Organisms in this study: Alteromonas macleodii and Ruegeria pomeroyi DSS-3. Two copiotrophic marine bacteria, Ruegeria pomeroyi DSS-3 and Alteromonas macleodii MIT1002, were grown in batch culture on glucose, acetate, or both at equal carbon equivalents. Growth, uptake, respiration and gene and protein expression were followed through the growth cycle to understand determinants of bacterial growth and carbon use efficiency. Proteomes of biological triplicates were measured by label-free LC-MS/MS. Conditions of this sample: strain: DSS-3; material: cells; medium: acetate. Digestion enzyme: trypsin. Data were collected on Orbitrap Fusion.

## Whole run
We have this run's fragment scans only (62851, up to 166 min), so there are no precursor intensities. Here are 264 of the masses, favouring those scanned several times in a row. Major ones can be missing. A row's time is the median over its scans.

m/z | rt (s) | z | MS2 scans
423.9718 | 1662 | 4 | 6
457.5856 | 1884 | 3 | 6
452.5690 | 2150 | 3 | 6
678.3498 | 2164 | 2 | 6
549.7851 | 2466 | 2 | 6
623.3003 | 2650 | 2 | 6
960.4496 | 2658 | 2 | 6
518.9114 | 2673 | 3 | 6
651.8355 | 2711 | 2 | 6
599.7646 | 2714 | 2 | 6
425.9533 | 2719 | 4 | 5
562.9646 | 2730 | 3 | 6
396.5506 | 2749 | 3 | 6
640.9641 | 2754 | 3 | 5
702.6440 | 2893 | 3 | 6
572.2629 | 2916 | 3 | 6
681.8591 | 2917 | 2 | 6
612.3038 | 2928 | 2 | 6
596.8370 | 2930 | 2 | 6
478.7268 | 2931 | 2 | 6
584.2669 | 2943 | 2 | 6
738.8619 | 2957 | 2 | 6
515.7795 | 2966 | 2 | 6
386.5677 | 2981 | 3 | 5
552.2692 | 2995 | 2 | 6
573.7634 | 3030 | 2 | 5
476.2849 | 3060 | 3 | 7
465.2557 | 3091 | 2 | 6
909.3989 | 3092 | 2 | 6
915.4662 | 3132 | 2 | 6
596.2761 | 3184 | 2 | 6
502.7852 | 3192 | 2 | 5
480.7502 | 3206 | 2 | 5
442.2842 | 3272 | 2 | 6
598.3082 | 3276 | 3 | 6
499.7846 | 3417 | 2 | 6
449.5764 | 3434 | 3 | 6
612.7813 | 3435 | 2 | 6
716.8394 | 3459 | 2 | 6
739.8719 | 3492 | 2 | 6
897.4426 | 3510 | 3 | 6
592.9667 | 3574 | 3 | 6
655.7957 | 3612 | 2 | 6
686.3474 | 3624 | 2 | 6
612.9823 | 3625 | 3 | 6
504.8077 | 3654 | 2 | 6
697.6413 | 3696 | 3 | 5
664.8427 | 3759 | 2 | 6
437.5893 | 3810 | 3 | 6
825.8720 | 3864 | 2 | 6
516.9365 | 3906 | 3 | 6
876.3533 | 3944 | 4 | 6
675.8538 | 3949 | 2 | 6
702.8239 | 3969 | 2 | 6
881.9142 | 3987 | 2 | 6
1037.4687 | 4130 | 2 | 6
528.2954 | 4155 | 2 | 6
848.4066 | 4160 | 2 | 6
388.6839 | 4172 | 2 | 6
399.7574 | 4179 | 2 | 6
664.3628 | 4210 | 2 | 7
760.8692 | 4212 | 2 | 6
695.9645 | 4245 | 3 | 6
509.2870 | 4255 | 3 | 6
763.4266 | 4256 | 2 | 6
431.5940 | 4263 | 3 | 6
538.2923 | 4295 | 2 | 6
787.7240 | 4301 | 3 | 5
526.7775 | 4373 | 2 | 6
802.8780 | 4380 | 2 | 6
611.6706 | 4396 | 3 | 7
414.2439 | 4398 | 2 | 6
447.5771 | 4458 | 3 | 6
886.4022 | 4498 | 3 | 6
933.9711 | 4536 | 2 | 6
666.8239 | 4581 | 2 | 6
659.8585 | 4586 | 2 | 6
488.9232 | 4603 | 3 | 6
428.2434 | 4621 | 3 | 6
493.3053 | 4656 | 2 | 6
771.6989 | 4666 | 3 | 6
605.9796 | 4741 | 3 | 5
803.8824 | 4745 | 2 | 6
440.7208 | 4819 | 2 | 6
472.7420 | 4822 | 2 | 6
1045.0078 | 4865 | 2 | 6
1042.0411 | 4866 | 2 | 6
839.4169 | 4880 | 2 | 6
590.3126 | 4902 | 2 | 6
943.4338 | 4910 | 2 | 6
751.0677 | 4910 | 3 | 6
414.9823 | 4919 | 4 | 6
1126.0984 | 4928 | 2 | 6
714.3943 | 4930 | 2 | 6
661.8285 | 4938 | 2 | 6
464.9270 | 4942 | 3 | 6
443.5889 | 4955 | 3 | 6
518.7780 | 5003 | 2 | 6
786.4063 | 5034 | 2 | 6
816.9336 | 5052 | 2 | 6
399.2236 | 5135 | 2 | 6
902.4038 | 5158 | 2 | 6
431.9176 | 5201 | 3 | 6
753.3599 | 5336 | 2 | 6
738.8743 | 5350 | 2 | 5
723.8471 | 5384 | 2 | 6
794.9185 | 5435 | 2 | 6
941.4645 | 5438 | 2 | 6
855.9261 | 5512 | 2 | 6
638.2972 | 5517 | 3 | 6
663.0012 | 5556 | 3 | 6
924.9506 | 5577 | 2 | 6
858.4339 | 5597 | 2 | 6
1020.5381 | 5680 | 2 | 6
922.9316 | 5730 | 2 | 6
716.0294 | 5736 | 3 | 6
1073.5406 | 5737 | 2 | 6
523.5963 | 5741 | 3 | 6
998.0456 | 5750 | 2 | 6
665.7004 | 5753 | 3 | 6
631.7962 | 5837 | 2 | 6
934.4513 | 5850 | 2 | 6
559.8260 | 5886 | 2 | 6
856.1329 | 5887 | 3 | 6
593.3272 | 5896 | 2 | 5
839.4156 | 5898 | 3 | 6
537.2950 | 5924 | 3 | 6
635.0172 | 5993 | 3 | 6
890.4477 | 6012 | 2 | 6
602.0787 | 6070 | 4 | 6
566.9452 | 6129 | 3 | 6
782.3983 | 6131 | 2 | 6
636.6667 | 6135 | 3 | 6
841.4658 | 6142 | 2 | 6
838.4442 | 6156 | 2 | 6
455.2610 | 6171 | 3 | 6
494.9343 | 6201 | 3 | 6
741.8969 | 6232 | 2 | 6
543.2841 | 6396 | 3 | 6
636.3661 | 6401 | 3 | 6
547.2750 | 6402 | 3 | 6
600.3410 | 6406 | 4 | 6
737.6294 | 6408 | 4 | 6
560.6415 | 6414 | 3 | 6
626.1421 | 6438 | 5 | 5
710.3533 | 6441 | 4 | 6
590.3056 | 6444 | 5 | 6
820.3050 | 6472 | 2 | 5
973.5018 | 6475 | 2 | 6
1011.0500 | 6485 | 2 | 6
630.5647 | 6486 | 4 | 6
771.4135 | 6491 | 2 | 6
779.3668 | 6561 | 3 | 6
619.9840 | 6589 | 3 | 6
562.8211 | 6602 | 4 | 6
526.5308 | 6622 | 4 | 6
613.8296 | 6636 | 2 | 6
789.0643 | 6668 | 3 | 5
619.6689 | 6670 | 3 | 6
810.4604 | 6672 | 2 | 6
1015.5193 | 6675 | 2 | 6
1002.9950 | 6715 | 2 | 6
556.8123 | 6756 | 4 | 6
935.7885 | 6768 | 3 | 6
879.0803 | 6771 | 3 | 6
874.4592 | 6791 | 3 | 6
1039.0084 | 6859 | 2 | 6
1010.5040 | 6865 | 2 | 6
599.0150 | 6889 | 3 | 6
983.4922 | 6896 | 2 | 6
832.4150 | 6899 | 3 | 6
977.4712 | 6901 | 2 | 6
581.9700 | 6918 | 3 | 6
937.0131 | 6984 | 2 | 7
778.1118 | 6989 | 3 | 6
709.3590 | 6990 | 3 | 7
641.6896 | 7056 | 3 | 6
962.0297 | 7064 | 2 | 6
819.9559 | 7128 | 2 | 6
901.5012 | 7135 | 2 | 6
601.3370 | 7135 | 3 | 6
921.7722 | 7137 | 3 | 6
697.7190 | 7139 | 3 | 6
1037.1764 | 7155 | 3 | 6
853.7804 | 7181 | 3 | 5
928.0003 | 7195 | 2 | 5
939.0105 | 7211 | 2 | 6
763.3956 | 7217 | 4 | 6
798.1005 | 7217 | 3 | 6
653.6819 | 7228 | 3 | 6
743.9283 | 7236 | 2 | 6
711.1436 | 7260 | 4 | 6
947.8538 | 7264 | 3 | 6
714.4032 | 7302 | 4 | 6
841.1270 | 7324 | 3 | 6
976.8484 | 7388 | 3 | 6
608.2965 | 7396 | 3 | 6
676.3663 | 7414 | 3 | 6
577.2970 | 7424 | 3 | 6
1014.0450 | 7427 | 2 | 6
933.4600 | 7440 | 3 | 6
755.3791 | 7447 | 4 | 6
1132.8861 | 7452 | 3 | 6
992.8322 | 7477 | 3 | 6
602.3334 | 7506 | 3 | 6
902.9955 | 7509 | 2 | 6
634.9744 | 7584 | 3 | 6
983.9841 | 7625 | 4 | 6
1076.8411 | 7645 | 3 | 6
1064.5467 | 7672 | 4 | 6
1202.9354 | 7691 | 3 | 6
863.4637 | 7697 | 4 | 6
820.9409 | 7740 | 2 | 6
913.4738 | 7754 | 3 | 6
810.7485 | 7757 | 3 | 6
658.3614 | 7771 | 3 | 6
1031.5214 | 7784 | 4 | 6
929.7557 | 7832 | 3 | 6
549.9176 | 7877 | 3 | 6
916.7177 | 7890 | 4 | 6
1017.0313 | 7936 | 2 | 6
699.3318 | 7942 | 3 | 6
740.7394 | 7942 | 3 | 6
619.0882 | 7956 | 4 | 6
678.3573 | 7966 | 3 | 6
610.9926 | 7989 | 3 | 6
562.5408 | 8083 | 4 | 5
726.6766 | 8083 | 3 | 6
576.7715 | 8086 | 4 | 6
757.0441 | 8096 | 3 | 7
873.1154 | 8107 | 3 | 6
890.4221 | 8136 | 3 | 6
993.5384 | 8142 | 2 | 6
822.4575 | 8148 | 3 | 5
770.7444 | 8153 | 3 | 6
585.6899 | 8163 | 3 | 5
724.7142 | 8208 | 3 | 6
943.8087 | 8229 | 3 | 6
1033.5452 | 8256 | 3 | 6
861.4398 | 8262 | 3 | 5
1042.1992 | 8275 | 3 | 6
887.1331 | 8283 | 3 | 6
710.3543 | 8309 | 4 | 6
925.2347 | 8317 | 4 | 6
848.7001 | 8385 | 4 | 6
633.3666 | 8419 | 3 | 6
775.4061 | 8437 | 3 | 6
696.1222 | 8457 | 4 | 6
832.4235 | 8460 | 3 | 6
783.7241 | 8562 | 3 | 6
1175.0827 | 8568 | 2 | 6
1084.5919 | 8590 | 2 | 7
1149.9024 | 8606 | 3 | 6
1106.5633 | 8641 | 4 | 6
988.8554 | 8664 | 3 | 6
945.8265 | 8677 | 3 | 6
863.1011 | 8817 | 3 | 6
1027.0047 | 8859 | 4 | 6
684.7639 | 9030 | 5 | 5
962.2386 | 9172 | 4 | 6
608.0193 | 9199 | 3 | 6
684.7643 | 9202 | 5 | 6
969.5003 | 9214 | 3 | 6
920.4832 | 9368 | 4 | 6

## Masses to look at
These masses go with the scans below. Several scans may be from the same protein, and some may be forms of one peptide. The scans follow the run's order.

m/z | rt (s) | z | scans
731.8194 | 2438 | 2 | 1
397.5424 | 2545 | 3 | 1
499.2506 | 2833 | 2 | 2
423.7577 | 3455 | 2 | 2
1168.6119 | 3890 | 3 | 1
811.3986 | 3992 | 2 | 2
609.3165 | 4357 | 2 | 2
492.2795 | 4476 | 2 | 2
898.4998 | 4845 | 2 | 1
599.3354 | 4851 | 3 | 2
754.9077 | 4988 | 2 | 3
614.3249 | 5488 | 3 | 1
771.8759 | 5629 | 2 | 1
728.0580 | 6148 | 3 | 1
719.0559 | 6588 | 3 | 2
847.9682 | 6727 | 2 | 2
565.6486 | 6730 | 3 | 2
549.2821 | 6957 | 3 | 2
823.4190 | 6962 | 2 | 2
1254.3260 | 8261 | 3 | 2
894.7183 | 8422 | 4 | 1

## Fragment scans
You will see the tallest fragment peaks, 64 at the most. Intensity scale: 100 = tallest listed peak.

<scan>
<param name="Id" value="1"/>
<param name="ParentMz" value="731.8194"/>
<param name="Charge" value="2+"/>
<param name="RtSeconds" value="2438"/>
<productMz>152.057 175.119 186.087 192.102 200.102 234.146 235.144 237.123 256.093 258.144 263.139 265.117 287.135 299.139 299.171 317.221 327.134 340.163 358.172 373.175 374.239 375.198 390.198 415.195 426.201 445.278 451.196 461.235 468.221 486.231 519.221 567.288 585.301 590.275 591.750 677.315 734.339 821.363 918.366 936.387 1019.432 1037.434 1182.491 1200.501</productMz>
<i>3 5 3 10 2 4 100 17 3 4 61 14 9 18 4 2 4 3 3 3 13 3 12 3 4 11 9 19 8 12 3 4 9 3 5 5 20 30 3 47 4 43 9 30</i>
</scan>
Top candidate: none found

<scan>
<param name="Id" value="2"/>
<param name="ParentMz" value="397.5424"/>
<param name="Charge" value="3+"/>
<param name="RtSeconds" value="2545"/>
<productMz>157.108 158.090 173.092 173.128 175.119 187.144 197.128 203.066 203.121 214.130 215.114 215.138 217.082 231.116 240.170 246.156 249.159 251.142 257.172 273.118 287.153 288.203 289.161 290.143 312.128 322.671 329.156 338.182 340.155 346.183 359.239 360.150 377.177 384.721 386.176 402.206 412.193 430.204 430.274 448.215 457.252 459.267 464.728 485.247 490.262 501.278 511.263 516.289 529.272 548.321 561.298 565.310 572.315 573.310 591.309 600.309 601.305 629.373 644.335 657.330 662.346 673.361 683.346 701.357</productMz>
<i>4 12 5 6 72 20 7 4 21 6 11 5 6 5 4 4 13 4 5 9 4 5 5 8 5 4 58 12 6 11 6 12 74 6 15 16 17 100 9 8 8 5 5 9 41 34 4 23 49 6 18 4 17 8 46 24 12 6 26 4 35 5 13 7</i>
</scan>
Top candidate: RGDTVATLSDR (0.99)
From: LysM domain/M23/M37 peptidase (SPO2686, Q5LQ10)
Assigned peaks: [(430.20, "b4"), (377.18, "y3"), (175.12, "y1"), (329.16, "b3"), (529.27, "b5"), (591.31, "y5"), (490.26, "y4"), (662.35, "y6"), (501.28, "a5"), (644.34, "y6-H2O"), (600.31, "b6"), (187.14, "TL-CO internal"), (412.19, "b4-H2O"), (572.32, "a6"), (402.21, "a4"), (683.35, "b7-H2O"), (158.09, "y1-NH3"), (360.15, "y3-NH3"), (273.12, "y2-NH3"), (290.14, "y2"), (197.13, "TL-H2O internal"), (701.36, "b7"), (214.13, "b2"), (217.08, "DT internal"), (215.14, "TL internal"), (312.13, "b3-NH3"), (173.09, "AT internal"), (673.36, "a7"), (203.07, "SD internal"), (322.67, "y6-H2O++"), (157.11, "y1-H2O"), (511.26, "b5-H2O"), (287.15, "y5-H2O++")]

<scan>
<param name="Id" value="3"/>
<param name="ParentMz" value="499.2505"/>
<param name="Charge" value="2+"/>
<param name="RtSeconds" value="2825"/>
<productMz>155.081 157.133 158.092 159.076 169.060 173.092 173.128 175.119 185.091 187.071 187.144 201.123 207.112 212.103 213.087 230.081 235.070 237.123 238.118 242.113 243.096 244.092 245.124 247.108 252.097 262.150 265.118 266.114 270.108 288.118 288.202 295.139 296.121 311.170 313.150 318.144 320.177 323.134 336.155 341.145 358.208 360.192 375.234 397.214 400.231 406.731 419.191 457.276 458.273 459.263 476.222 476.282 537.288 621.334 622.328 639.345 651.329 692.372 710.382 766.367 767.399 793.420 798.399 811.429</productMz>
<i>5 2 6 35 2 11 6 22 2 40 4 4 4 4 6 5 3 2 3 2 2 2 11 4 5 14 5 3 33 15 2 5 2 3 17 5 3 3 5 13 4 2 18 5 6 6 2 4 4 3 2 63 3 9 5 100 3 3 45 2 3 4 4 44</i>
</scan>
Top candidate: GETAYTISR (0.99)
From: LysM domain/M23/M37 peptidase (SPO2686, Q5LQ10)
Assigned peaks: [(639.35, "y5"), (476.28, "y4"), (710.38, "y6"), (811.43, "y7"), (187.07, "b2"), (159.08, "a2"), (270.11, "b3-H2O"), (175.12, "y1"), (375.23, "y3"), (288.12, "b3"), (262.15, "y2"), (341.15, "b4-H2O"), (173.09, "TA internal"), (245.12, "y2-NH3"), (621.33, "y5-H2O"), (173.13, "IS-CO internal"), (158.09, "y1-NH3"), (397.21, "y7-H2O++"), (155.08, "TA-H2O internal"), (318.14, "TAY-H2O internal"), (336.16, "TAY internal"), (265.12, "YT internal"), (247.11, "YT-H2O internal"), (358.21, "y3-NH3"), (201.12, "IS internal"), (793.42, "y7-H2O"), (458.27, "y4-H2O"), (311.17, "y5-H2O++"), (692.37, "y6-H2O"), (320.18, "y5++"), (169.06, "b2-H2O"), (237.12, "YT-CO internal")]

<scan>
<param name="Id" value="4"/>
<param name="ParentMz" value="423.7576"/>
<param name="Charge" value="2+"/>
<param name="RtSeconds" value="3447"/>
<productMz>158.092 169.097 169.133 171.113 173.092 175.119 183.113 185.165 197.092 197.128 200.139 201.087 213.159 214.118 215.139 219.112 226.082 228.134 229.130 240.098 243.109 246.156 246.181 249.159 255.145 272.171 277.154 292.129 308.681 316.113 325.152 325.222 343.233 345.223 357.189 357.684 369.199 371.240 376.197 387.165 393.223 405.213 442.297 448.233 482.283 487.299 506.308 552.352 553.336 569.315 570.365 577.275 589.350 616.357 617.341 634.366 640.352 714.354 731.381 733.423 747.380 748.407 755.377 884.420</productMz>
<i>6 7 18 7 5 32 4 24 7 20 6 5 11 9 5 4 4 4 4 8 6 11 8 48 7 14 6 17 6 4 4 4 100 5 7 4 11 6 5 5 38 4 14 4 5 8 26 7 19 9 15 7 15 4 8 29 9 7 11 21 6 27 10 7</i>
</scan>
Top candidate: LYQVPVK (0.99)
From: LysM domain/M23/M37 peptidase (SPO2686, Q5LQ10)
Assigned peaks: [(343.23, "y3"), (249.16, "a2"), (733.42, "y6"), (553.34, "y5-NH3"), (570.37, "y5"), (442.30, "y4"), (246.18, "y2"), (277.15, "b2"), (325.22, "y3-H2O"), (405.21, "b3")]
Further peaks fit a co-eluting peptide: VLVAEDASLGHR (3+), giving y1 175.12, b2 213.16, y3 369.20, y4 482.28, y5 569.32, y6 640.35, y7 755.38, y8 884.42

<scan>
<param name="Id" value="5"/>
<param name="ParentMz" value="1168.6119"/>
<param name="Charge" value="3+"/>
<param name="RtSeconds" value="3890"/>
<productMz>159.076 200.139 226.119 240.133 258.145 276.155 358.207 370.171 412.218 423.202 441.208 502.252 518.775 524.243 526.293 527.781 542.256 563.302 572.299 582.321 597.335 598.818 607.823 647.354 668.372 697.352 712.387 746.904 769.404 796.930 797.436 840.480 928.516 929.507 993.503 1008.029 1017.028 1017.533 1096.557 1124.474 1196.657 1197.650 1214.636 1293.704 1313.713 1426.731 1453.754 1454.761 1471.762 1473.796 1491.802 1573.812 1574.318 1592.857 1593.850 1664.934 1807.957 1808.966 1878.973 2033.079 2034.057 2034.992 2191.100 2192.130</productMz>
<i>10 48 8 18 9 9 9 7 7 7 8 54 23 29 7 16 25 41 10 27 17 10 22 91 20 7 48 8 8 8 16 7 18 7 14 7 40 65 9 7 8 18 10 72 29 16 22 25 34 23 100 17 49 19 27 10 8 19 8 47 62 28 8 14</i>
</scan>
Top candidate: SAAKPAAATTTTAAVSAPGAGSATPTPPSATKPLPEEK (0.99)
From: LysM domain/M23/M37 peptidase (SPO2686, Q5LQ10)
Assigned peaks: [(1491.80, "y14"), (647.35, "y12++"), (1293.70, "y12"), (1017.53, "y21++ M+1"), (502.25, "y4"), (1574.32, "y34++ M+1"), (712.39, "y6"), (200.14, "AK internal"), (2033.08, "y21"), (563.30, "b13-H2O++"), (1017.03, "y21++"), (1471.76, "b17"), (1313.71, "b15"), (582.32, "PPSATK internal"), (1593.85, "y15 M+1"), (1454.76, "b17-NH3"), (1473.80, "y14-H2O"), (607.82, "b14++"), (1453.75, "b17-H2O"), (668.37, "b8"), (1592.86, "y15"), (240.13, "PAA internal"), (1573.81, "y34++"), (597.34, "b7"), (527.78, "b12-H2O++"), (159.08, "b2"), (1214.64, "b14"), (572.30, "b13++"), (258.15, "y2-H2O"), (358.21, "b4"), (276.16, "y2"), (2191.10, "y23"), (1807.96, "y18"), (1878.97, "y19"), (1196.66, "y11"), (441.21, "PGAGSA internal"), (226.12, "APG internal"), (796.93, "y15++"), (370.17, "PGAGS internal"), (1008.03, "y21-H2O++"), (526.29, "b6"), (840.48, "y7"), (412.22, "PAAAT internal")]

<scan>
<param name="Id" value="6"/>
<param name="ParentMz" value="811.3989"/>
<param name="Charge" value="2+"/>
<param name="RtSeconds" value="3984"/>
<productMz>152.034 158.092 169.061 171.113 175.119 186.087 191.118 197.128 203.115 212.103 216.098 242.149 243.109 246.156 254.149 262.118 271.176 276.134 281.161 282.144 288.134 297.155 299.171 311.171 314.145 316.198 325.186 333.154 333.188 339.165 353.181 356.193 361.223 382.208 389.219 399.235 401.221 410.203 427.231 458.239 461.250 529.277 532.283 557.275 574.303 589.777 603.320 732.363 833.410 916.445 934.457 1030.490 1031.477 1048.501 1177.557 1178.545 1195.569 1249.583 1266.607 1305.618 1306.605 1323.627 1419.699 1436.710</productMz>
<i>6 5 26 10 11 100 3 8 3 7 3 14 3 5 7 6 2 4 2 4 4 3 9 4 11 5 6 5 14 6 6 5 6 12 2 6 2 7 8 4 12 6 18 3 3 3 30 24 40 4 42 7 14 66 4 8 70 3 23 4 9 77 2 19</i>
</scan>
Top candidate: GQIGAFNTTEAAQSAR (0.99)
From: LysM domain/M23/M37 peptidase (SPO2686, Q5LQ10)
Assigned peaks: [(186.09, "b2"), (1323.63, "y13"), (1195.57, "y11"), (1048.50, "y10"), (934.46, "y9"), (833.41, "y8"), (603.32, "y6"), (169.06, "b2-NH3"), (732.36, "y7"), (1266.61, "y12"), (1436.71, "y14"), (532.28, "y5"), (1031.48, "y10-NH3"), (333.19, "y3"), (242.15, "QI internal"), (461.25, "y4"), (175.12, "y1"), (171.11, "IG internal"), (1306.61, "y13-NH3"), (299.17, "b3"), (1178.55, "y11-NH3"), (427.23, "b5"), (1030.49, "y10-H2O"), (410.20, "b5-NH3"), (399.24, "a5"), (262.12, "FN internal"), (339.17, "b4-NH3"), (246.16, "y2"), (356.19, "b4"), (158.09, "a2"), (333.15, "AFN internal"), (1177.56, "y11-H2O"), (1305.62, "y13-H2O"), (916.45, "y9-H2O"), (276.13, "GAF internal"), (282.14, "b3-NH3"), (589.78, "y11-NH3++"), (557.28, "b6-NH3"), (216.10, "NT internal"), (1249.58, "y12-NH3"), (574.30, "b6"), (271.18, "a3"), (389.22, "IGAF internal"), (281.16, "b3-H2O")]

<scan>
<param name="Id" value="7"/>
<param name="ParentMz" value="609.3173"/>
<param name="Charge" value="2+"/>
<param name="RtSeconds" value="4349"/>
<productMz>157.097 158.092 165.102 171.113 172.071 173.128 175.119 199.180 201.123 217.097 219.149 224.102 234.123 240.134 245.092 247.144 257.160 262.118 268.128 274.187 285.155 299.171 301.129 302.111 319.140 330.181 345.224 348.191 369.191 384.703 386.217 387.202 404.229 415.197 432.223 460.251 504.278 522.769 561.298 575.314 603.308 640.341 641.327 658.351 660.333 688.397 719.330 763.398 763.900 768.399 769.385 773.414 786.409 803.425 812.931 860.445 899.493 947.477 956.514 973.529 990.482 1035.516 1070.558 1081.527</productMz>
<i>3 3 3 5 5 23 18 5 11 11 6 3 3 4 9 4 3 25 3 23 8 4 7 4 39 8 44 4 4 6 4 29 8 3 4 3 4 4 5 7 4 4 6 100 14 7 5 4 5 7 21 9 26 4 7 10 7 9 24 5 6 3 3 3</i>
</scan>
Top candidate: FNGLQPTDGLR (0.99)
From: LysM domain/M23/M37 peptidase (SPO2686, Q5LQ10)
Assigned peaks: [(658.35, "y6"), (345.22, "y3"), (319.14, "b3"), (786.41, "y7"), (262.12, "b2"), (956.51, "y9"), (769.39, "y7-NH3"), (175.12, "y1"), (245.09, "b2-NH3"), (285.16, "NGL internal"), (404.23, "a4"), (768.40, "y7-H2O"), (301.13, "b3-H2O"), (899.49, "y8"), (384.70, "y7-H2O++"), (641.33, "y6-NH3"), (171.11, "GL internal"), (172.07, "NG internal"), (561.30, "y5"), (432.22, "b4"), (640.34, "y6-H2O"), (299.17, "GLQ internal"), (302.11, "b3-NH3"), (460.25, "y4"), (234.12, "a2"), (415.20, "b4-NH3"), (158.09, "y1-NH3"), (1070.56, "y10")]

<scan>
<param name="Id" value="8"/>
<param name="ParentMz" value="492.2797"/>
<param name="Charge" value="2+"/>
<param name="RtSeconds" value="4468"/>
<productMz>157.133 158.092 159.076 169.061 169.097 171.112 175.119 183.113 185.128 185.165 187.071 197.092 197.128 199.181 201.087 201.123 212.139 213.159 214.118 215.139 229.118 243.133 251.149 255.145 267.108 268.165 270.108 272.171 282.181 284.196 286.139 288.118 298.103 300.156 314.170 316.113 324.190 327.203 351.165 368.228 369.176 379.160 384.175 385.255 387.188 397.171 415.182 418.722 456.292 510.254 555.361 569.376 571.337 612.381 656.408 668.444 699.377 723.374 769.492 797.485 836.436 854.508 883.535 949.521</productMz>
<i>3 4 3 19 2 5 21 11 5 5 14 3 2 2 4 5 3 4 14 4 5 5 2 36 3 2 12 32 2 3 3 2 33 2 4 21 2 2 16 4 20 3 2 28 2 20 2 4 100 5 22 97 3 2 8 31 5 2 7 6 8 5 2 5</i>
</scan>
Top candidate: EGEVLALPR (0.99)
From: LysM domain/M23/M37 peptidase (SPO2686, Q5LQ10)
Assigned peaks: [(456.29, "y4"), (569.38, "y5"), (255.15, "y2-NH3"), (298.10, "b3-H2O"), (272.17, "y2"), (668.44, "y6"), (385.26, "y3"), (175.12, "y1"), (316.11, "b3"), (397.17, "b4-H2O"), (169.06, "b2-H2O"), (187.07, "b2"), (797.49, "y7"), (229.12, "EV internal"), (201.12, "EV-CO internal"), (510.25, "b5-H2O"), (854.51, "y8"), (185.13, "LA internal"), (185.17, "VL-CO internal"), (368.23, "y3-NH3"), (213.16, "VL internal"), (158.09, "y1-NH3"), (286.14, "GEV internal"), (157.13, "LA-CO internal"), (284.20, "VLA internal"), (159.08, "a2"), (387.19, "a4"), (415.18, "b4"), (288.12, "a3"), (282.18, "ALP internal")]
Further peaks fit a co-eluting peptide: VAELILHEPQAVR (3+), giving b2 171.11, b3 300.16, y6 699.38, y7 836.44, y8 949.52

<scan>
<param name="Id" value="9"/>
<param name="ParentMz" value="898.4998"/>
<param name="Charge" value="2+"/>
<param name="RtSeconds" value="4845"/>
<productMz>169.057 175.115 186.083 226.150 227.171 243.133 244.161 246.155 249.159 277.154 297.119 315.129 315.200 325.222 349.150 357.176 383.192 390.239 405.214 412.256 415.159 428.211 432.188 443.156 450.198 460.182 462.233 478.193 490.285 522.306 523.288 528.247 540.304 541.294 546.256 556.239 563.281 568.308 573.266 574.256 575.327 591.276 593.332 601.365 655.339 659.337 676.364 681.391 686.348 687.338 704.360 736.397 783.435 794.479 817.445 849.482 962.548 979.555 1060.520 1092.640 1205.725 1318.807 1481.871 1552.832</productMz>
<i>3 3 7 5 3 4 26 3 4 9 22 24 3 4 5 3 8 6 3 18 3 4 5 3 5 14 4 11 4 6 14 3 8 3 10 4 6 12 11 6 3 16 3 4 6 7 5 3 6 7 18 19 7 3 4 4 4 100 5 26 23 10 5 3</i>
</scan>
Top candidate: EGQYLLIPVKDQPAPK (0.99)
From: LysM domain/M23/M37 peptidase (SPO2686, Q5LQ10)
Assigned peaks: [(979.56, "y9"), (1092.64, "y10"), (315.13, "b3"), (1205.73, "y11"), (297.12, "b3-H2O"), (704.36, "b6"), (412.26, "y4"), (591.28, "b5"), (460.18, "b4-H2O"), (523.29, "y5-NH3"), (568.31, "PVKDQ internal"), (478.19, "b4"), (573.27, "b5-H2O"), (1318.81, "y12"), (277.15, "YL internal"), (783.44, "y7"), (687.34, "b6-NH3"), (563.28, "a5"), (390.24, "YLL internal"), (574.26, "b5-NH3"), (655.34, "y6"), (686.35, "b6-H2O"), (349.15, "GQY internal"), (1481.87, "y13"), (676.36, "a6"), (450.20, "a4"), (817.45, "b7"), (325.22, "PVK internal"), (249.16, "YL-CO internal"), (462.23, "GQYL internal"), (490.29, "y9++"), (315.20, "y3"), (1552.83, "b14"), (405.21, "QYL internal")]

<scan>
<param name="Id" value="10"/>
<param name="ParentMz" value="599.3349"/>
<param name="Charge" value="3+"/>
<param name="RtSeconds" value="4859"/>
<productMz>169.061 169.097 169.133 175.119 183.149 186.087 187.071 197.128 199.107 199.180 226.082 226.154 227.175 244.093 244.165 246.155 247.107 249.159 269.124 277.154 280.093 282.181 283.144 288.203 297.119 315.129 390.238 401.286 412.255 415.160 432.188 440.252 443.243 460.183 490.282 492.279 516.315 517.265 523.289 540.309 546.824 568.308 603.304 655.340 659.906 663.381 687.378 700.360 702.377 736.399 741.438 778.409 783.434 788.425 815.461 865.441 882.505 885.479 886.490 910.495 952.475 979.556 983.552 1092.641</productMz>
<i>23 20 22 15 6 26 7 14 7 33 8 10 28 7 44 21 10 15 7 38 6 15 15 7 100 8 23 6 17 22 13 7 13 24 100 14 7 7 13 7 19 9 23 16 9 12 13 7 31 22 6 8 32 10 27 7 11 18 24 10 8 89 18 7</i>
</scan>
Same neutral mass as scan 9, at another charge and at about the same time. The peaks in common include scan 9's b3, y4, y6, y7, y9, y9++ and y10.
Top candidate: EGQYLLIPVKDQPAPK (0.99)
From: LysM domain/M23/M37 peptidase (SPO2686, Q5LQ10)
Assigned peaks: [(297.12, "b3-H2O"), (490.28, "y9++"), (979.56, "y9"), (244.17, "y2"), (277.15, "YL internal"), (199.18, "LL-CO internal"), (783.43, "y7"), (227.18, "LL internal"), (186.09, "GQ internal"), (460.18, "b4-H2O"), (169.06, "b2-H2O"), (390.24, "YLL internal"), (169.13, "PV-CO internal"), (169.10, "PA internal"), (546.82, "y10++"), (412.26, "y4"), (655.34, "y6"), (249.16, "YL-CO internal"), (197.13, "PV internal"), (523.29, "y5-NH3"), (882.51, "y8"), (226.15, "y2-H2O"), (659.91, "y12++"), (568.31, "PVKDQ internal"), (315.13, "b3"), (540.31, "y5"), (440.25, "PVKD internal"), (187.07, "b2"), (1092.64, "y10"), (741.44, "y13++")]
Further peaks fit a co-eluting peptide: ENSSDFDLIR (2+), giving y1 175.12, b2 244.09, y2 288.20, y3 401.29, y4 516.32, y5 663.38, y6 778.41, y7 865.44, y8 952.48

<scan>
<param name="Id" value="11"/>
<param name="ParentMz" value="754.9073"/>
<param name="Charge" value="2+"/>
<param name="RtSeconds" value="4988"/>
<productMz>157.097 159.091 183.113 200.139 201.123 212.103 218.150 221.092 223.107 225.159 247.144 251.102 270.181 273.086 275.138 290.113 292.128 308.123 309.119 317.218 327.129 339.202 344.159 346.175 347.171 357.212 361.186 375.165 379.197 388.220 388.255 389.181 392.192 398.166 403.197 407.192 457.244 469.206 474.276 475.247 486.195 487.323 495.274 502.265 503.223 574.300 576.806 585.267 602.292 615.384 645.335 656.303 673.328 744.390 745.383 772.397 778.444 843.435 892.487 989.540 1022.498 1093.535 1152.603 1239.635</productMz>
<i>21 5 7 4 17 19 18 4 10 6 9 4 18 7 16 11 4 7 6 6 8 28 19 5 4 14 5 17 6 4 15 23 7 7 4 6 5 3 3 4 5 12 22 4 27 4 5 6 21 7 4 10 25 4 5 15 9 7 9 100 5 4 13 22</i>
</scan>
Top candidate: GVISYPNYQVAVAK (0.99)
From: LysM domain/M23/M37 peptidase (SPO2686, Q5LQ10)
Assigned peaks: [(989.54, "y9"), (339.20, "b4-H2O"), (503.22, "PNYQ internal"), (673.33, "PNYQVA internal"), (495.27, "y9++"), (1239.64, "y11"), (157.10, "b2"), (602.29, "PNYQV internal"), (212.10, "PN internal"), (218.15, "y2"), (270.18, "b3"), (375.17, "YPN internal"), (201.12, "y2-NH3"), (388.26, "y4"), (357.21, "b4"), (1152.60, "y10"), (487.32, "y5"), (223.11, "SY-CO internal"), (892.49, "y8"), (778.44, "y7"), (615.38, "y6"), (317.22, "y3"), (1022.50, "b9"), (576.81, "y10++"), (200.14, "y2-H2O"), (251.10, "SY internal"), (502.27, "b5-H2O"), (292.13, "YQ internal")]

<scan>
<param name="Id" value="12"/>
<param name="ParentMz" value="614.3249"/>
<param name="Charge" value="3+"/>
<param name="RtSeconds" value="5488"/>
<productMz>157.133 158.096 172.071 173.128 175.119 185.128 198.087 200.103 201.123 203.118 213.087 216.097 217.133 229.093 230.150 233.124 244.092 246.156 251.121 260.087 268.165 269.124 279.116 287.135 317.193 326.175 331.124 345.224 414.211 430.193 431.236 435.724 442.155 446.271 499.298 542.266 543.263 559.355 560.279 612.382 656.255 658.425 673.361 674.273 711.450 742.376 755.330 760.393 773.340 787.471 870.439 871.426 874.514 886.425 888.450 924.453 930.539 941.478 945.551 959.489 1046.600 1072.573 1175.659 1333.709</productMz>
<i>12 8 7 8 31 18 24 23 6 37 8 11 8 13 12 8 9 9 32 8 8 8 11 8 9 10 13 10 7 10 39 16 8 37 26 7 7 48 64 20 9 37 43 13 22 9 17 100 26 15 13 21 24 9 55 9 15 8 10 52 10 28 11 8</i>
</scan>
Top candidate: FMTKPFSNTEVLTAVR (0.99)
From: Response regulator (SPO1023, Q5LUN0)
Assigned peaks: [(559.36, "y5"), (658.43, "y6"), (446.27, "y4"), (251.12, "a2"), (175.12, "y1"), (787.47, "y7"), (279.12, "b2"), (345.22, "y3"), (1333.71, "y12")]

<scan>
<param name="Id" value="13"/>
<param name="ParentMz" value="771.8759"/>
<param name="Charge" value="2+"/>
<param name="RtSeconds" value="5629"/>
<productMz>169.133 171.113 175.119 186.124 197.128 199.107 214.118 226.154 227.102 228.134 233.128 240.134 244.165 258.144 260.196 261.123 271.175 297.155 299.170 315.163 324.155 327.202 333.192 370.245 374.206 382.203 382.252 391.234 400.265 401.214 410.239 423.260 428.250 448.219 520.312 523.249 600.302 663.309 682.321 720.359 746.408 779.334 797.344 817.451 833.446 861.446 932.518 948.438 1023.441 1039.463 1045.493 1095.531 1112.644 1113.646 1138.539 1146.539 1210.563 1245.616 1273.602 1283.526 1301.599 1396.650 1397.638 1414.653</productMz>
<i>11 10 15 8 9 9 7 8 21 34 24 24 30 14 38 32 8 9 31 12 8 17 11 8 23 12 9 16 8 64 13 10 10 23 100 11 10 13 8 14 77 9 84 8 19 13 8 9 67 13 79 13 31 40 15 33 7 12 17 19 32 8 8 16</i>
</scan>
Top candidate: KGFDSFDPEPYLK (0.99)
From: LysM domain/M23/M37 peptidase (SPO2686, Q5LQ10)
Assigned peaks: [(520.31, "y4"), (797.34, "b7"), (746.41, "y6"), (1023.44, "b9"), (260.20, "y2"), (448.22, "b4"), (374.21, "PYL internal"), (1414.65, "y12"), (1095.53, "y9"), (333.19, "b3"), (600.30, "PEPYL internal"), (423.26, "y3"), (779.33, "b7-H2O"), (324.16, "PEP internal"), (1397.64, "y12-NH3"), (1396.65, "b12"), (682.32, "b6"), (186.12, "b2"), (1210.56, "y10")]
Further peaks fit a co-eluting peptide: EKGLPVVNIAQPFK (2+), giving b2 258.14, y3 391.23, b4 428.25, y7 817.45, y10 1112.64

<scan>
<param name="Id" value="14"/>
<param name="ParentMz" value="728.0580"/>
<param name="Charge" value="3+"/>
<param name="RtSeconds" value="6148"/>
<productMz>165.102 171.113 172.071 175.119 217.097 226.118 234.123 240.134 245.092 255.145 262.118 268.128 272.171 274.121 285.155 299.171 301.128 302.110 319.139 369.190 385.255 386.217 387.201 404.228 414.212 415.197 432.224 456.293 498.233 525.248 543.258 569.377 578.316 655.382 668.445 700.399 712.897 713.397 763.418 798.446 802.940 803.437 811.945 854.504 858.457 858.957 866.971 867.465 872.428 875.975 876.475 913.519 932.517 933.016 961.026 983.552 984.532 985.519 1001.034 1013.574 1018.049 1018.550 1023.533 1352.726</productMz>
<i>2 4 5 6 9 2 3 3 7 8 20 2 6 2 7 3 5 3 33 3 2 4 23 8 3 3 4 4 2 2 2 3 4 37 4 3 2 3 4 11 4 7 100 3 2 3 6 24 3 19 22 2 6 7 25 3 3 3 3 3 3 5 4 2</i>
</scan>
Compared with scan 7, the neutral mass is about 964.53 Da heavier. Recurring here: scan 7's b2, b3, b4 and y1.
Top candidate: FNGLQPTDGLREGEVLALPR (0.99)
From: LysM domain/M23/M37 peptidase (SPO2686, Q5LQ10)
Assigned peaks: [(811.95, "y15++"), (655.38, "y12++"), (319.14, "b3"), (961.03, "y18++"), (867.47, "y16-NH3++"), (876.48, "y16++ M+1"), (262.12, "b2"), (875.98, "y16++"), (404.23, "a4"), (255.15, "y2-NH3"), (245.09, "b2-NH3"), (933.02, "y17++ M+1"), (285.16, "NGL internal"), (803.44, "y15-NH3++"), (866.97, "y16-H2O++"), (272.17, "y2"), (175.12, "y1"), (932.52, "y17++"), (301.13, "b3-H2O"), (1018.55, "y19++ M+1"), (172.07, "NG internal"), (802.94, "y15-H2O++"), (456.29, "y4"), (668.45, "y6"), (432.22, "b4"), (171.11, "GL internal"), (763.42, "y14++"), (854.50, "y8"), (415.20, "b4-NH3"), (234.12, "a2"), (1018.05, "y19++"), (569.38, "y5"), (983.55, "y9"), (299.17, "GLQ internal"), (414.21, "b4-H2O"), (302.11, "b3-NH3"), (713.40, "y13++ M+1"), (226.12, "QP internal"), (543.26, "b5-NH3"), (385.26, "y3"), (712.90, "y13++")]

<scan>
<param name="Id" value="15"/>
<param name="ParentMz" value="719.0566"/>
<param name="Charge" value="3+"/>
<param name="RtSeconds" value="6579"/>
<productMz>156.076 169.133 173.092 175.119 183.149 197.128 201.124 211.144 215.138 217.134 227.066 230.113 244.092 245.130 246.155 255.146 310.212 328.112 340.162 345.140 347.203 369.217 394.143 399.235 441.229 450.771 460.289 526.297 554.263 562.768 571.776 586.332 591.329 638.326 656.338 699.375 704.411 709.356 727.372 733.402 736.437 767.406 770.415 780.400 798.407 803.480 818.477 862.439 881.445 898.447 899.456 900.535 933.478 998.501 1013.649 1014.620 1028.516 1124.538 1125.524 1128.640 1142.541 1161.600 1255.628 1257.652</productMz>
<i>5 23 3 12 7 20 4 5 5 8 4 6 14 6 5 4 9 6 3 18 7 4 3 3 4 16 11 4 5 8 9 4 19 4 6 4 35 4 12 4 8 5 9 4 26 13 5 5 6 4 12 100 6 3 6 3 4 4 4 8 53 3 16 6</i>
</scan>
Top candidate: ELREQAATQDLPVLMLTAR (0.99)
From: Response regulator (SPO1023, Q5LUN0)
Assigned peaks: [(900.54, "y8"), (1142.54, "b10"), (704.41, "y6"), (798.41, "b7"), (169.13, "PV-CO internal"), (197.13, "PV internal"), (591.33, "y5"), (345.14, "TQD internal"), (1255.63, "b11"), (450.77, "y8++"), (244.09, "QD internal"), (803.48, "y7"), (727.37, "b6"), (175.12, "y1"), (899.46, "b8"), (460.29, "y4"), (310.21, "LPV internal"), (571.78, "b10++"), (770.42, "a7"), (1128.64, "y10"), (562.77, "b10-H2O++"), (347.20, "y3"), (183.15, "LP-CO internal"), (881.45, "b8-H2O"), (230.11, "TQ internal"), (656.34, "b5"), (245.13, "LM internal"), (215.14, "a2"), (211.14, "LP internal"), (246.16, "y2"), (709.36, "b6-H2O"), (441.23, "b8-H2O++"), (1125.52, "b10-NH3"), (699.38, "a6"), (638.33, "b5-H2O"), (780.40, "b7-H2O"), (1124.54, "b10-H2O"), (173.09, "AT internal"), (399.24, "b3")]

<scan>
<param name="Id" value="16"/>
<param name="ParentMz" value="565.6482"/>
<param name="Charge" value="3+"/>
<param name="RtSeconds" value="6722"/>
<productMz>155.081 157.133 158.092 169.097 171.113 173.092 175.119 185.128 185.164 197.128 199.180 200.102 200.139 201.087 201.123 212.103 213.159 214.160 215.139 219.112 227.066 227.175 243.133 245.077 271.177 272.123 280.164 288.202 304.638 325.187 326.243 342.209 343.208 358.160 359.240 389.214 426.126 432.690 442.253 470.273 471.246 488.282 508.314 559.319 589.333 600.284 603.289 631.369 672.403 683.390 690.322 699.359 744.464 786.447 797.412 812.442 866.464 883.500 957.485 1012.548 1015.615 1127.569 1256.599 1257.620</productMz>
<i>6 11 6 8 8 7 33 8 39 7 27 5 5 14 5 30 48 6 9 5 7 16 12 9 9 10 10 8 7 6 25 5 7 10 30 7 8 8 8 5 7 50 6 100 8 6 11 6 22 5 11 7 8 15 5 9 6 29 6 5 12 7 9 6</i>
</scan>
Top candidate: VLLIEDEPNIAEAIR (0.99)
From: Response regulator (SPO1023, Q5LUN0)
Assigned peaks: [(559.32, "y5"), (488.28, "y4"), (213.16, "b2"), (185.16, "a2"), (175.12, "y1"), (212.10, "PN internal"), (359.24, "y3"), (883.50, "y8"), (199.18, "LL-CO internal"), (326.24, "b3"), (672.40, "y6"), (227.18, "LL internal"), (786.45, "y7"), (201.09, "AE internal"), (243.13, "IE internal"), (157.13, "IA-CO internal"), (280.16, "y5++"), (358.16, "IED internal"), (272.12, "AEA internal"), (245.08, "ED internal"), (215.14, "IE-CO internal"), (1256.60, "y11"), (812.44, "b7"), (271.18, "y2-NH3"), (442.25, "y8++"), (185.13, "IA internal"), (288.20, "y2"), (1127.57, "y10"), (227.07, "ED-H2O internal"), (471.25, "LIED internal"), (173.09, "AE-CO internal"), (866.46, "y8-NH3"), (158.09, "y1-NH3"), (325.19, "PNI internal"), (214.16, "b2 M+1"), (1012.55, "y9"), (683.39, "b6"), (470.27, "y4-H2O"), (342.21, "y3-NH3")]

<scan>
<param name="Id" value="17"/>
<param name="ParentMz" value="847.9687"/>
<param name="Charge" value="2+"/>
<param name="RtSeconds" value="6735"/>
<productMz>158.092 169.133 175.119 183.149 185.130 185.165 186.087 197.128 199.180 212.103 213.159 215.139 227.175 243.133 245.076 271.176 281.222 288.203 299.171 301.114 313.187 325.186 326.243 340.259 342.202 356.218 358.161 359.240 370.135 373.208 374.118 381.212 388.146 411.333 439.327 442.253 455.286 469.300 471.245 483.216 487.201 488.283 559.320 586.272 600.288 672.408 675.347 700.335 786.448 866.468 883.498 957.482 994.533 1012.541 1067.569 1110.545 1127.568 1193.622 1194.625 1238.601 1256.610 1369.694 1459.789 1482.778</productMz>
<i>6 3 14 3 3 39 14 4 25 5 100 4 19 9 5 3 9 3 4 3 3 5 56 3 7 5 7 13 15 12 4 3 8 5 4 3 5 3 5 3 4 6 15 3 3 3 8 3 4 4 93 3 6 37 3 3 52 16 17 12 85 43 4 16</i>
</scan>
The same neutral mass as scan 16, at another charge and at about the same time. Shared peaks include scan 16's y5, y6, y7, y8, y8++, y9, y10 and y11.
Top candidate: VLLIEDEPNIAEAIR (0.99)
From: Response regulator (SPO1023, Q5LUN0)
Assigned peaks: [(213.16, "b2"), (883.50, "y8"), (1256.61, "y11"), (326.24, "b3"), (1127.57, "y10"), (1369.69, "y12"), (185.17, "a2"), (1012.54, "y9"), (199.18, "LL-CO internal"), (227.18, "LL internal"), (1482.78, "y13"), (559.32, "y5"), (175.12, "y1"), (359.24, "y3"), (1238.60, "y11-H2O"), (243.13, "IE internal"), (358.16, "IED internal"), (158.09, "y1-NH3"), (488.28, "y4"), (994.53, "y9-H2O"), (471.25, "LIED internal"), (212.10, "PN internal"), (411.33, "a4"), (325.19, "PNI internal"), (356.22, "LIE internal"), (245.08, "ED internal"), (786.45, "y7"), (866.47, "y8-NH3"), (215.14, "IE-CO internal"), (487.20, "IEDE internal"), (299.17, "NIA internal"), (439.33, "b4"), (374.12, "EDE internal"), (271.18, "y2-NH3"), (288.20, "y2"), (672.41, "y6"), (185.13, "IA internal"), (469.30, "LLIE internal"), (442.25, "y8++"), (340.26, "LLI internal"), (1110.55, "y10-NH3")]

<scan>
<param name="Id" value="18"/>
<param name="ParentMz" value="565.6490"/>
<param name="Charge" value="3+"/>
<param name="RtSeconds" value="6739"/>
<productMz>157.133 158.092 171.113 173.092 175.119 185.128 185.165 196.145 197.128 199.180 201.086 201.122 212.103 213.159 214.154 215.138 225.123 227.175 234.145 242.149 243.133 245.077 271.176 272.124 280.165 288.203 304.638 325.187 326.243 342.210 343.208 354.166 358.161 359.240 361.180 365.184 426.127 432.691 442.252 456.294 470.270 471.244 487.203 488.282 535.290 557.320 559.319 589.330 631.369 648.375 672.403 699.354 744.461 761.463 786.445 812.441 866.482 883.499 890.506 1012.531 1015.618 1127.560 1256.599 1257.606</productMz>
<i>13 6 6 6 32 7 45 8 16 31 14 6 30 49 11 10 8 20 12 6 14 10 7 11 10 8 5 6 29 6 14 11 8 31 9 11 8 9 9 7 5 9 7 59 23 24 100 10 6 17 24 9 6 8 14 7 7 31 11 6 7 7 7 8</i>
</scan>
Same neutral mass as scan 17, in a different charge state and at about the same time. The peaks in common include that scan's y5, y6, y7, y8, y8++, y9, y10 and y11.
Top candidate: VLLIEDEPNIAEAIR (0.99)
From: Response regulator (SPO1023, Q5LUN0)
Assigned peaks: [(559.32, "y5"), (488.28, "y4"), (213.16, "b2"), (185.17, "a2"), (175.12, "y1"), (883.50, "y8"), (359.24, "y3"), (199.18, "LL-CO internal"), (212.10, "PN internal"), (326.24, "b3"), (672.40, "y6"), (227.18, "LL internal"), (786.45, "y7"), (243.13, "IE internal"), (201.09, "AE internal"), (157.13, "IA-CO internal"), (272.12, "AEA internal"), (215.14, "IE-CO internal"), (280.17, "y5++"), (245.08, "ED internal"), (442.25, "y8++"), (471.24, "LIED internal"), (358.16, "IED internal"), (225.12, "IE-H2O internal"), (288.20, "y2"), (1257.61, "y11 M+1"), (812.44, "b7"), (271.18, "y2-NH3"), (487.20, "IEDE internal"), (185.13, "IA internal"), (1127.56, "y10"), (1256.60, "y11"), (158.09, "y1-NH3"), (342.21, "y3-NH3"), (325.19, "PNI internal"), (1012.53, "y9"), (173.09, "AE-CO internal"), (470.27, "y4-H2O")]

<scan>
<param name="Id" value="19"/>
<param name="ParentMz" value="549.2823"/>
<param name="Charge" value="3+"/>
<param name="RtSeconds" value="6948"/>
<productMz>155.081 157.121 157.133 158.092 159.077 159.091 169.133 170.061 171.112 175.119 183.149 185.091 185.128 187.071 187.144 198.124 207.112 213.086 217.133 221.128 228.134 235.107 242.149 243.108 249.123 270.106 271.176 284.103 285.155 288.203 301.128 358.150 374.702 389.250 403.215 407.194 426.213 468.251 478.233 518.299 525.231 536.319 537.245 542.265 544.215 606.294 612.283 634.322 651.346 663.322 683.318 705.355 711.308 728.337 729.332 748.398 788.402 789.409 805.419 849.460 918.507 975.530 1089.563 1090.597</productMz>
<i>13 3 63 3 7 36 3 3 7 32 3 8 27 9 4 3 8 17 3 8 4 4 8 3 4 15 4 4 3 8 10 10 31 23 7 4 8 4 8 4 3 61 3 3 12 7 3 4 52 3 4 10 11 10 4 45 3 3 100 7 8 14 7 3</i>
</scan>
Top candidate: ALGEWNGLGPDFTIR (0.99)
From: LysM domain/M23/M37 peptidase (SPO2686, Q5LQ10)
Assigned peaks: [(805.42, "y7"), (157.13, "a2"), (536.32, "y4"), (651.35, "y5"), (748.40, "y6"), (159.09, "immonium W"), (175.12, "y1"), (374.70, "y6++"), (185.13, "b2"), (389.25, "y3"), (213.09, "PD internal"), (270.11, "GPD internal"), (975.53, "y9"), (155.08, "GP internal"), (711.31, "b7-NH3"), (728.34, "b7"), (301.13, "WN internal"), (358.15, "WNG internal"), (187.07, "GE internal"), (185.09, "PD-CO internal"), (242.15, "b3"), (288.20, "y2"), (221.13, "FT-CO internal"), (918.51, "y8"), (159.08, "GE-CO internal"), (171.11, "LG internal"), (1089.56, "y10"), (403.22, "y7++"), (228.13, "GLG internal"), (249.12, "FT internal"), (271.18, "y2-NH3"), (634.32, "y5-NH3"), (285.16, "NGL internal"), (158.09, "y1-NH3")]

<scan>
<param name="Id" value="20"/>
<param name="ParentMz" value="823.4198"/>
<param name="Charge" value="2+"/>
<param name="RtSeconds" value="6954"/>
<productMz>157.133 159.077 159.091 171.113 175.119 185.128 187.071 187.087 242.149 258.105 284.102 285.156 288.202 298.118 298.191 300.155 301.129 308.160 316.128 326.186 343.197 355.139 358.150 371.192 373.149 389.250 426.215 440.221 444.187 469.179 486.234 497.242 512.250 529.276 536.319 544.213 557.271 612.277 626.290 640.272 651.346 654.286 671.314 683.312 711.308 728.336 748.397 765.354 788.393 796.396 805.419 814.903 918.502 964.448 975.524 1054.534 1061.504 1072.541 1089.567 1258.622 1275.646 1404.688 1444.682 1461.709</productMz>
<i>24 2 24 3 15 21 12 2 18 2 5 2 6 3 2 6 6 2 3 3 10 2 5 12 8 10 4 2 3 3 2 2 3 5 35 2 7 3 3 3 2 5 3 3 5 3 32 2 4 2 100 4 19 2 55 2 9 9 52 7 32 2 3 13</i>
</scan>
The same neutral mass as scan 19, at another charge and at about the same time. The peaks in common include that scan's y3, y4, y5, y6, y7, y8, y9 and y10.
Top candidate: ALGEWNGLGPDFTIR (0.99)
From: LysM domain/M23/M37 peptidase (SPO2686, Q5LQ10)
Assigned peaks: [(805.42, "y7"), (975.52, "y9"), (1089.57, "y10"), (536.32, "y4"), (748.40, "y6"), (1275.65, "y11"), (159.09, "immonium W"), (157.13, "a2"), (185.13, "b2"), (918.50, "y8"), (242.15, "b3"), (175.12, "y1"), (1461.71, "y13"), (371.19, "b4"), (187.07, "GE internal"), (389.25, "y3"), (343.20, "a4"), (1072.54, "y10-NH3"), (373.15, "GEW internal"), (1258.62, "y11-NH3"), (557.27, "b5"), (301.13, "WN internal"), (300.16, "LGE internal"), (288.20, "y2"), (529.28, "a5"), (358.15, "WNG internal"), (711.31, "b7-NH3"), (654.29, "b6-NH3"), (788.39, "y7-NH3"), (814.90, "precursor-NH3++"), (298.12, "EW-H2O internal"), (316.13, "EW internal"), (1444.68, "y13-NH3"), (728.34, "b7"), (171.11, "LG internal"), (671.31, "b6"), (651.35, "y5"), (1404.69, "y12"), (285.16, "NGL internal"), (486.23, "LGEW internal"), (355.14, "GEW-H2O internal"), (159.08, "GE-CO internal")]

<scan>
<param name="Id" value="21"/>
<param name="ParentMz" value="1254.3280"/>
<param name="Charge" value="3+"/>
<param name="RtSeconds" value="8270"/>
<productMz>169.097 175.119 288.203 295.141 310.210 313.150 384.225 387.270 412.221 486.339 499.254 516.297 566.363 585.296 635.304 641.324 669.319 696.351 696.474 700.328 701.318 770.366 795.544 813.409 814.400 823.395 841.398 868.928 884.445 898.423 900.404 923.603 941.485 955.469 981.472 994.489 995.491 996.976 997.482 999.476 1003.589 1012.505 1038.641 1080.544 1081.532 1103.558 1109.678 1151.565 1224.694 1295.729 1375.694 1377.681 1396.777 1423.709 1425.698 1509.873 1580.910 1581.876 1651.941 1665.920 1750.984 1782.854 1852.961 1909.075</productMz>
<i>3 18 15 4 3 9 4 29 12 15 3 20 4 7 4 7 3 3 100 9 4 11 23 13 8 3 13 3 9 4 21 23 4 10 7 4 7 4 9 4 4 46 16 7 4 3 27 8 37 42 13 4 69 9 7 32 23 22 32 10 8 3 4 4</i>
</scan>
Top candidate: GKNDGIDIAGAPGSAVSAAEAGTVAAITADADQVPIVVIR (0.99)
From: LysM domain/M23/M37 peptidase (SPO2686, Q5LQ10)
Assigned peaks: [(696.47, "y6"), (1396.78, "y13"), (1012.51, "b11"), (1295.73, "y12"), (1224.69, "y11"), (1651.94, "y16"), (1509.87, "y14"), (387.27, "y3"), (1109.68, "y10"), (795.54, "y7"), (923.60, "y8"), (1580.91, "y15"), (175.12, "y1"), (1038.64, "y9"), (288.20, "y2"), (486.34, "y4"), (813.41, "b8"), (412.22, "PGSAV internal"), (955.47, "b22++"), (313.15, "APGS internal"), (884.45, "b9"), (997.48, "b23-NH3++"), (700.33, "b7"), (1423.71, "b16"), (1750.98, "y17"), (585.30, "b6"), (995.49, "b11-NH3"), (996.98, "b23-H2O++"), (1909.08, "y19"), (994.49, "b11-H2O"), (499.25, "PGSAVS internal"), (310.21, "VPI internal"), (169.10, "b2-NH3")]

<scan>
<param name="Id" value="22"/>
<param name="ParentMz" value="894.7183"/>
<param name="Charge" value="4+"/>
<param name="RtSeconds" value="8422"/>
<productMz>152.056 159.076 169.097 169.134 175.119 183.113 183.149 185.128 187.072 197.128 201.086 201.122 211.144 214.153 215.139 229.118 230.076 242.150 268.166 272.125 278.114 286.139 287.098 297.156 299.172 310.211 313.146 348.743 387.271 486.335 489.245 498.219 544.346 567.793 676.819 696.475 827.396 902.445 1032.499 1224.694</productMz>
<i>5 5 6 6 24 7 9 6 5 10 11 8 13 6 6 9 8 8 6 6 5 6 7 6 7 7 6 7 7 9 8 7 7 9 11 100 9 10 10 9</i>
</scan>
Against scan 21, this peptide measures about 185.12 Da lighter. Shared peaks include that scan's y1, y3, y4, y6 and y11. Moved by the same mass: scan 21's b11 to 827.40 (b9 here).
Top candidate: NDGIDIAGAPGSAVSAAEAGTVAAITADADQVPIVVIR (0.60)
From: LysM domain/M23/M37 peptidase (SPO2686, Q5LQ10), if the peptide is right
Assigned peaks: [(696.48, "y6"), (175.12, "y1"), (211.14, "PI internal"), (201.09, "AE internal"), (197.13, "VP internal"), (1224.69, "y11"), (229.12, "ID internal"), (183.15, "PI-CO internal"), (827.40, "b9"), (486.34, "y4"), (230.08, "b2"), (201.12, "TV internal"), (242.15, "IAG internal"), (287.10, "b3"), (183.11, "TV-H2O internal"), (348.74, "y6++"), (310.21, "VPI internal"), (387.27, "y3"), (169.10, "AP internal"), (185.13, "IA internal"), (297.16, "AGAP internal"), (272.13, "AAE internal"), (215.14, "IT internal"), (169.13, "VP-CO internal"), (286.14, "DGI internal"), (187.07, "AD internal"), (159.08, "SA internal")]

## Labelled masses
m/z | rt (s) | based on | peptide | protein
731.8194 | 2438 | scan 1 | not assigned | -
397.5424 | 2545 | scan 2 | RGDTVATLSDR | LysM domain/M23/M37 peptidase (Q5LQ10)
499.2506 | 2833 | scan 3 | GETAYTISR | LysM domain/M23/M37 peptidase (Q5LQ10)
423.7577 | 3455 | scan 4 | LYQVPVK | LysM domain/M23/M37 peptidase (Q5LQ10)
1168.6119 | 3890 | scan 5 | SAAKPAAATTTTAAVSAPGAGSATPTPPSATKPLPEEK | LysM domain/M23/M37 peptidase (Q5LQ10)
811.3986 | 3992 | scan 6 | GQIGAFNTTEAAQSAR | LysM domain/M23/M37 peptidase (Q5LQ10)
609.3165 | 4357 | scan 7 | FNGLQPTDGLR | LysM domain/M23/M37 peptidase (Q5LQ10)
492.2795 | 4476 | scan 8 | EGEVLALPR | LysM domain/M23/M37 peptidase (Q5LQ10)
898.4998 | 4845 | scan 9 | EGQYLLIPVKDQPAPK | LysM domain/M23/M37 peptidase (Q5LQ10)
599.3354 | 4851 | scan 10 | EGQYLLIPVKDQPAPK | LysM domain/M23/M37 peptidase (Q5LQ10)
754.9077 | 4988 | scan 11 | GVISYPNYQVAVAK | LysM domain/M23/M37 peptidase (Q5LQ10)
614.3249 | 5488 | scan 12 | FMTKPFSNTEVLTAVR | Response regulator (Q5LUN0)
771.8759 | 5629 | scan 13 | KGFDSFDPEPYLK | LysM domain/M23/M37 peptidase (Q5LQ10)
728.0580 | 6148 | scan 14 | FNGLQPTDGLREGEVLALPR | LysM domain/M23/M37 peptidase (Q5LQ10)
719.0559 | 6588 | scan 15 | ELREQAATQDLPVLMLTAR | Response regulator (Q5LUN0)
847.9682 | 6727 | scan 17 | VLLIEDEPNIAEAIR | Response regulator (Q5LUN0)
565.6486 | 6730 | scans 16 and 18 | VLLIEDEPNIAEAIR | Response regulator (Q5LUN0)
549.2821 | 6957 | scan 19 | ALGEWNGLGPDFTIR | LysM domain/M23/M37 peptidase (Q5LQ10)
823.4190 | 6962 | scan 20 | ALGEWNGLGPDFTIR | LysM domain/M23/M37 peptidase (Q5LQ10)
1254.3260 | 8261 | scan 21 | GKNDGIDIAGAPGSAVSAAEAGTVAAITADADQVPIVVIR | LysM domain/M23/M37 peptidase (Q5LQ10)
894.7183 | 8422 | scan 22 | NDGIDIAGAPGSAVSAAEAGTVAAITADADQVPIVVIR (uncertain) | LysM domain/M23/M37 peptidase (Q5LQ10), if the peptide is right

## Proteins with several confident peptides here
- Scans 2, 3, 4, 5, 6, 7, 8, 9, 10, 11, 13, 14, 19, 20 and 21: 13 peptides of LysM domain/M23/M37 peptidase (SPO2686, Q5LQ10). These scans cover residues 34-49, 60-84, 95-114, 176-260, 299-338 and 384-396 of its 396 residues. Scan 22 may belong here too.
- Scans 12, 15, 16, 17 and 18: 3 peptides of Response regulator (SPO1023, Q5LUN0). These scans cover residues 5-19, 67-85 and 102-117 of its 126 residues.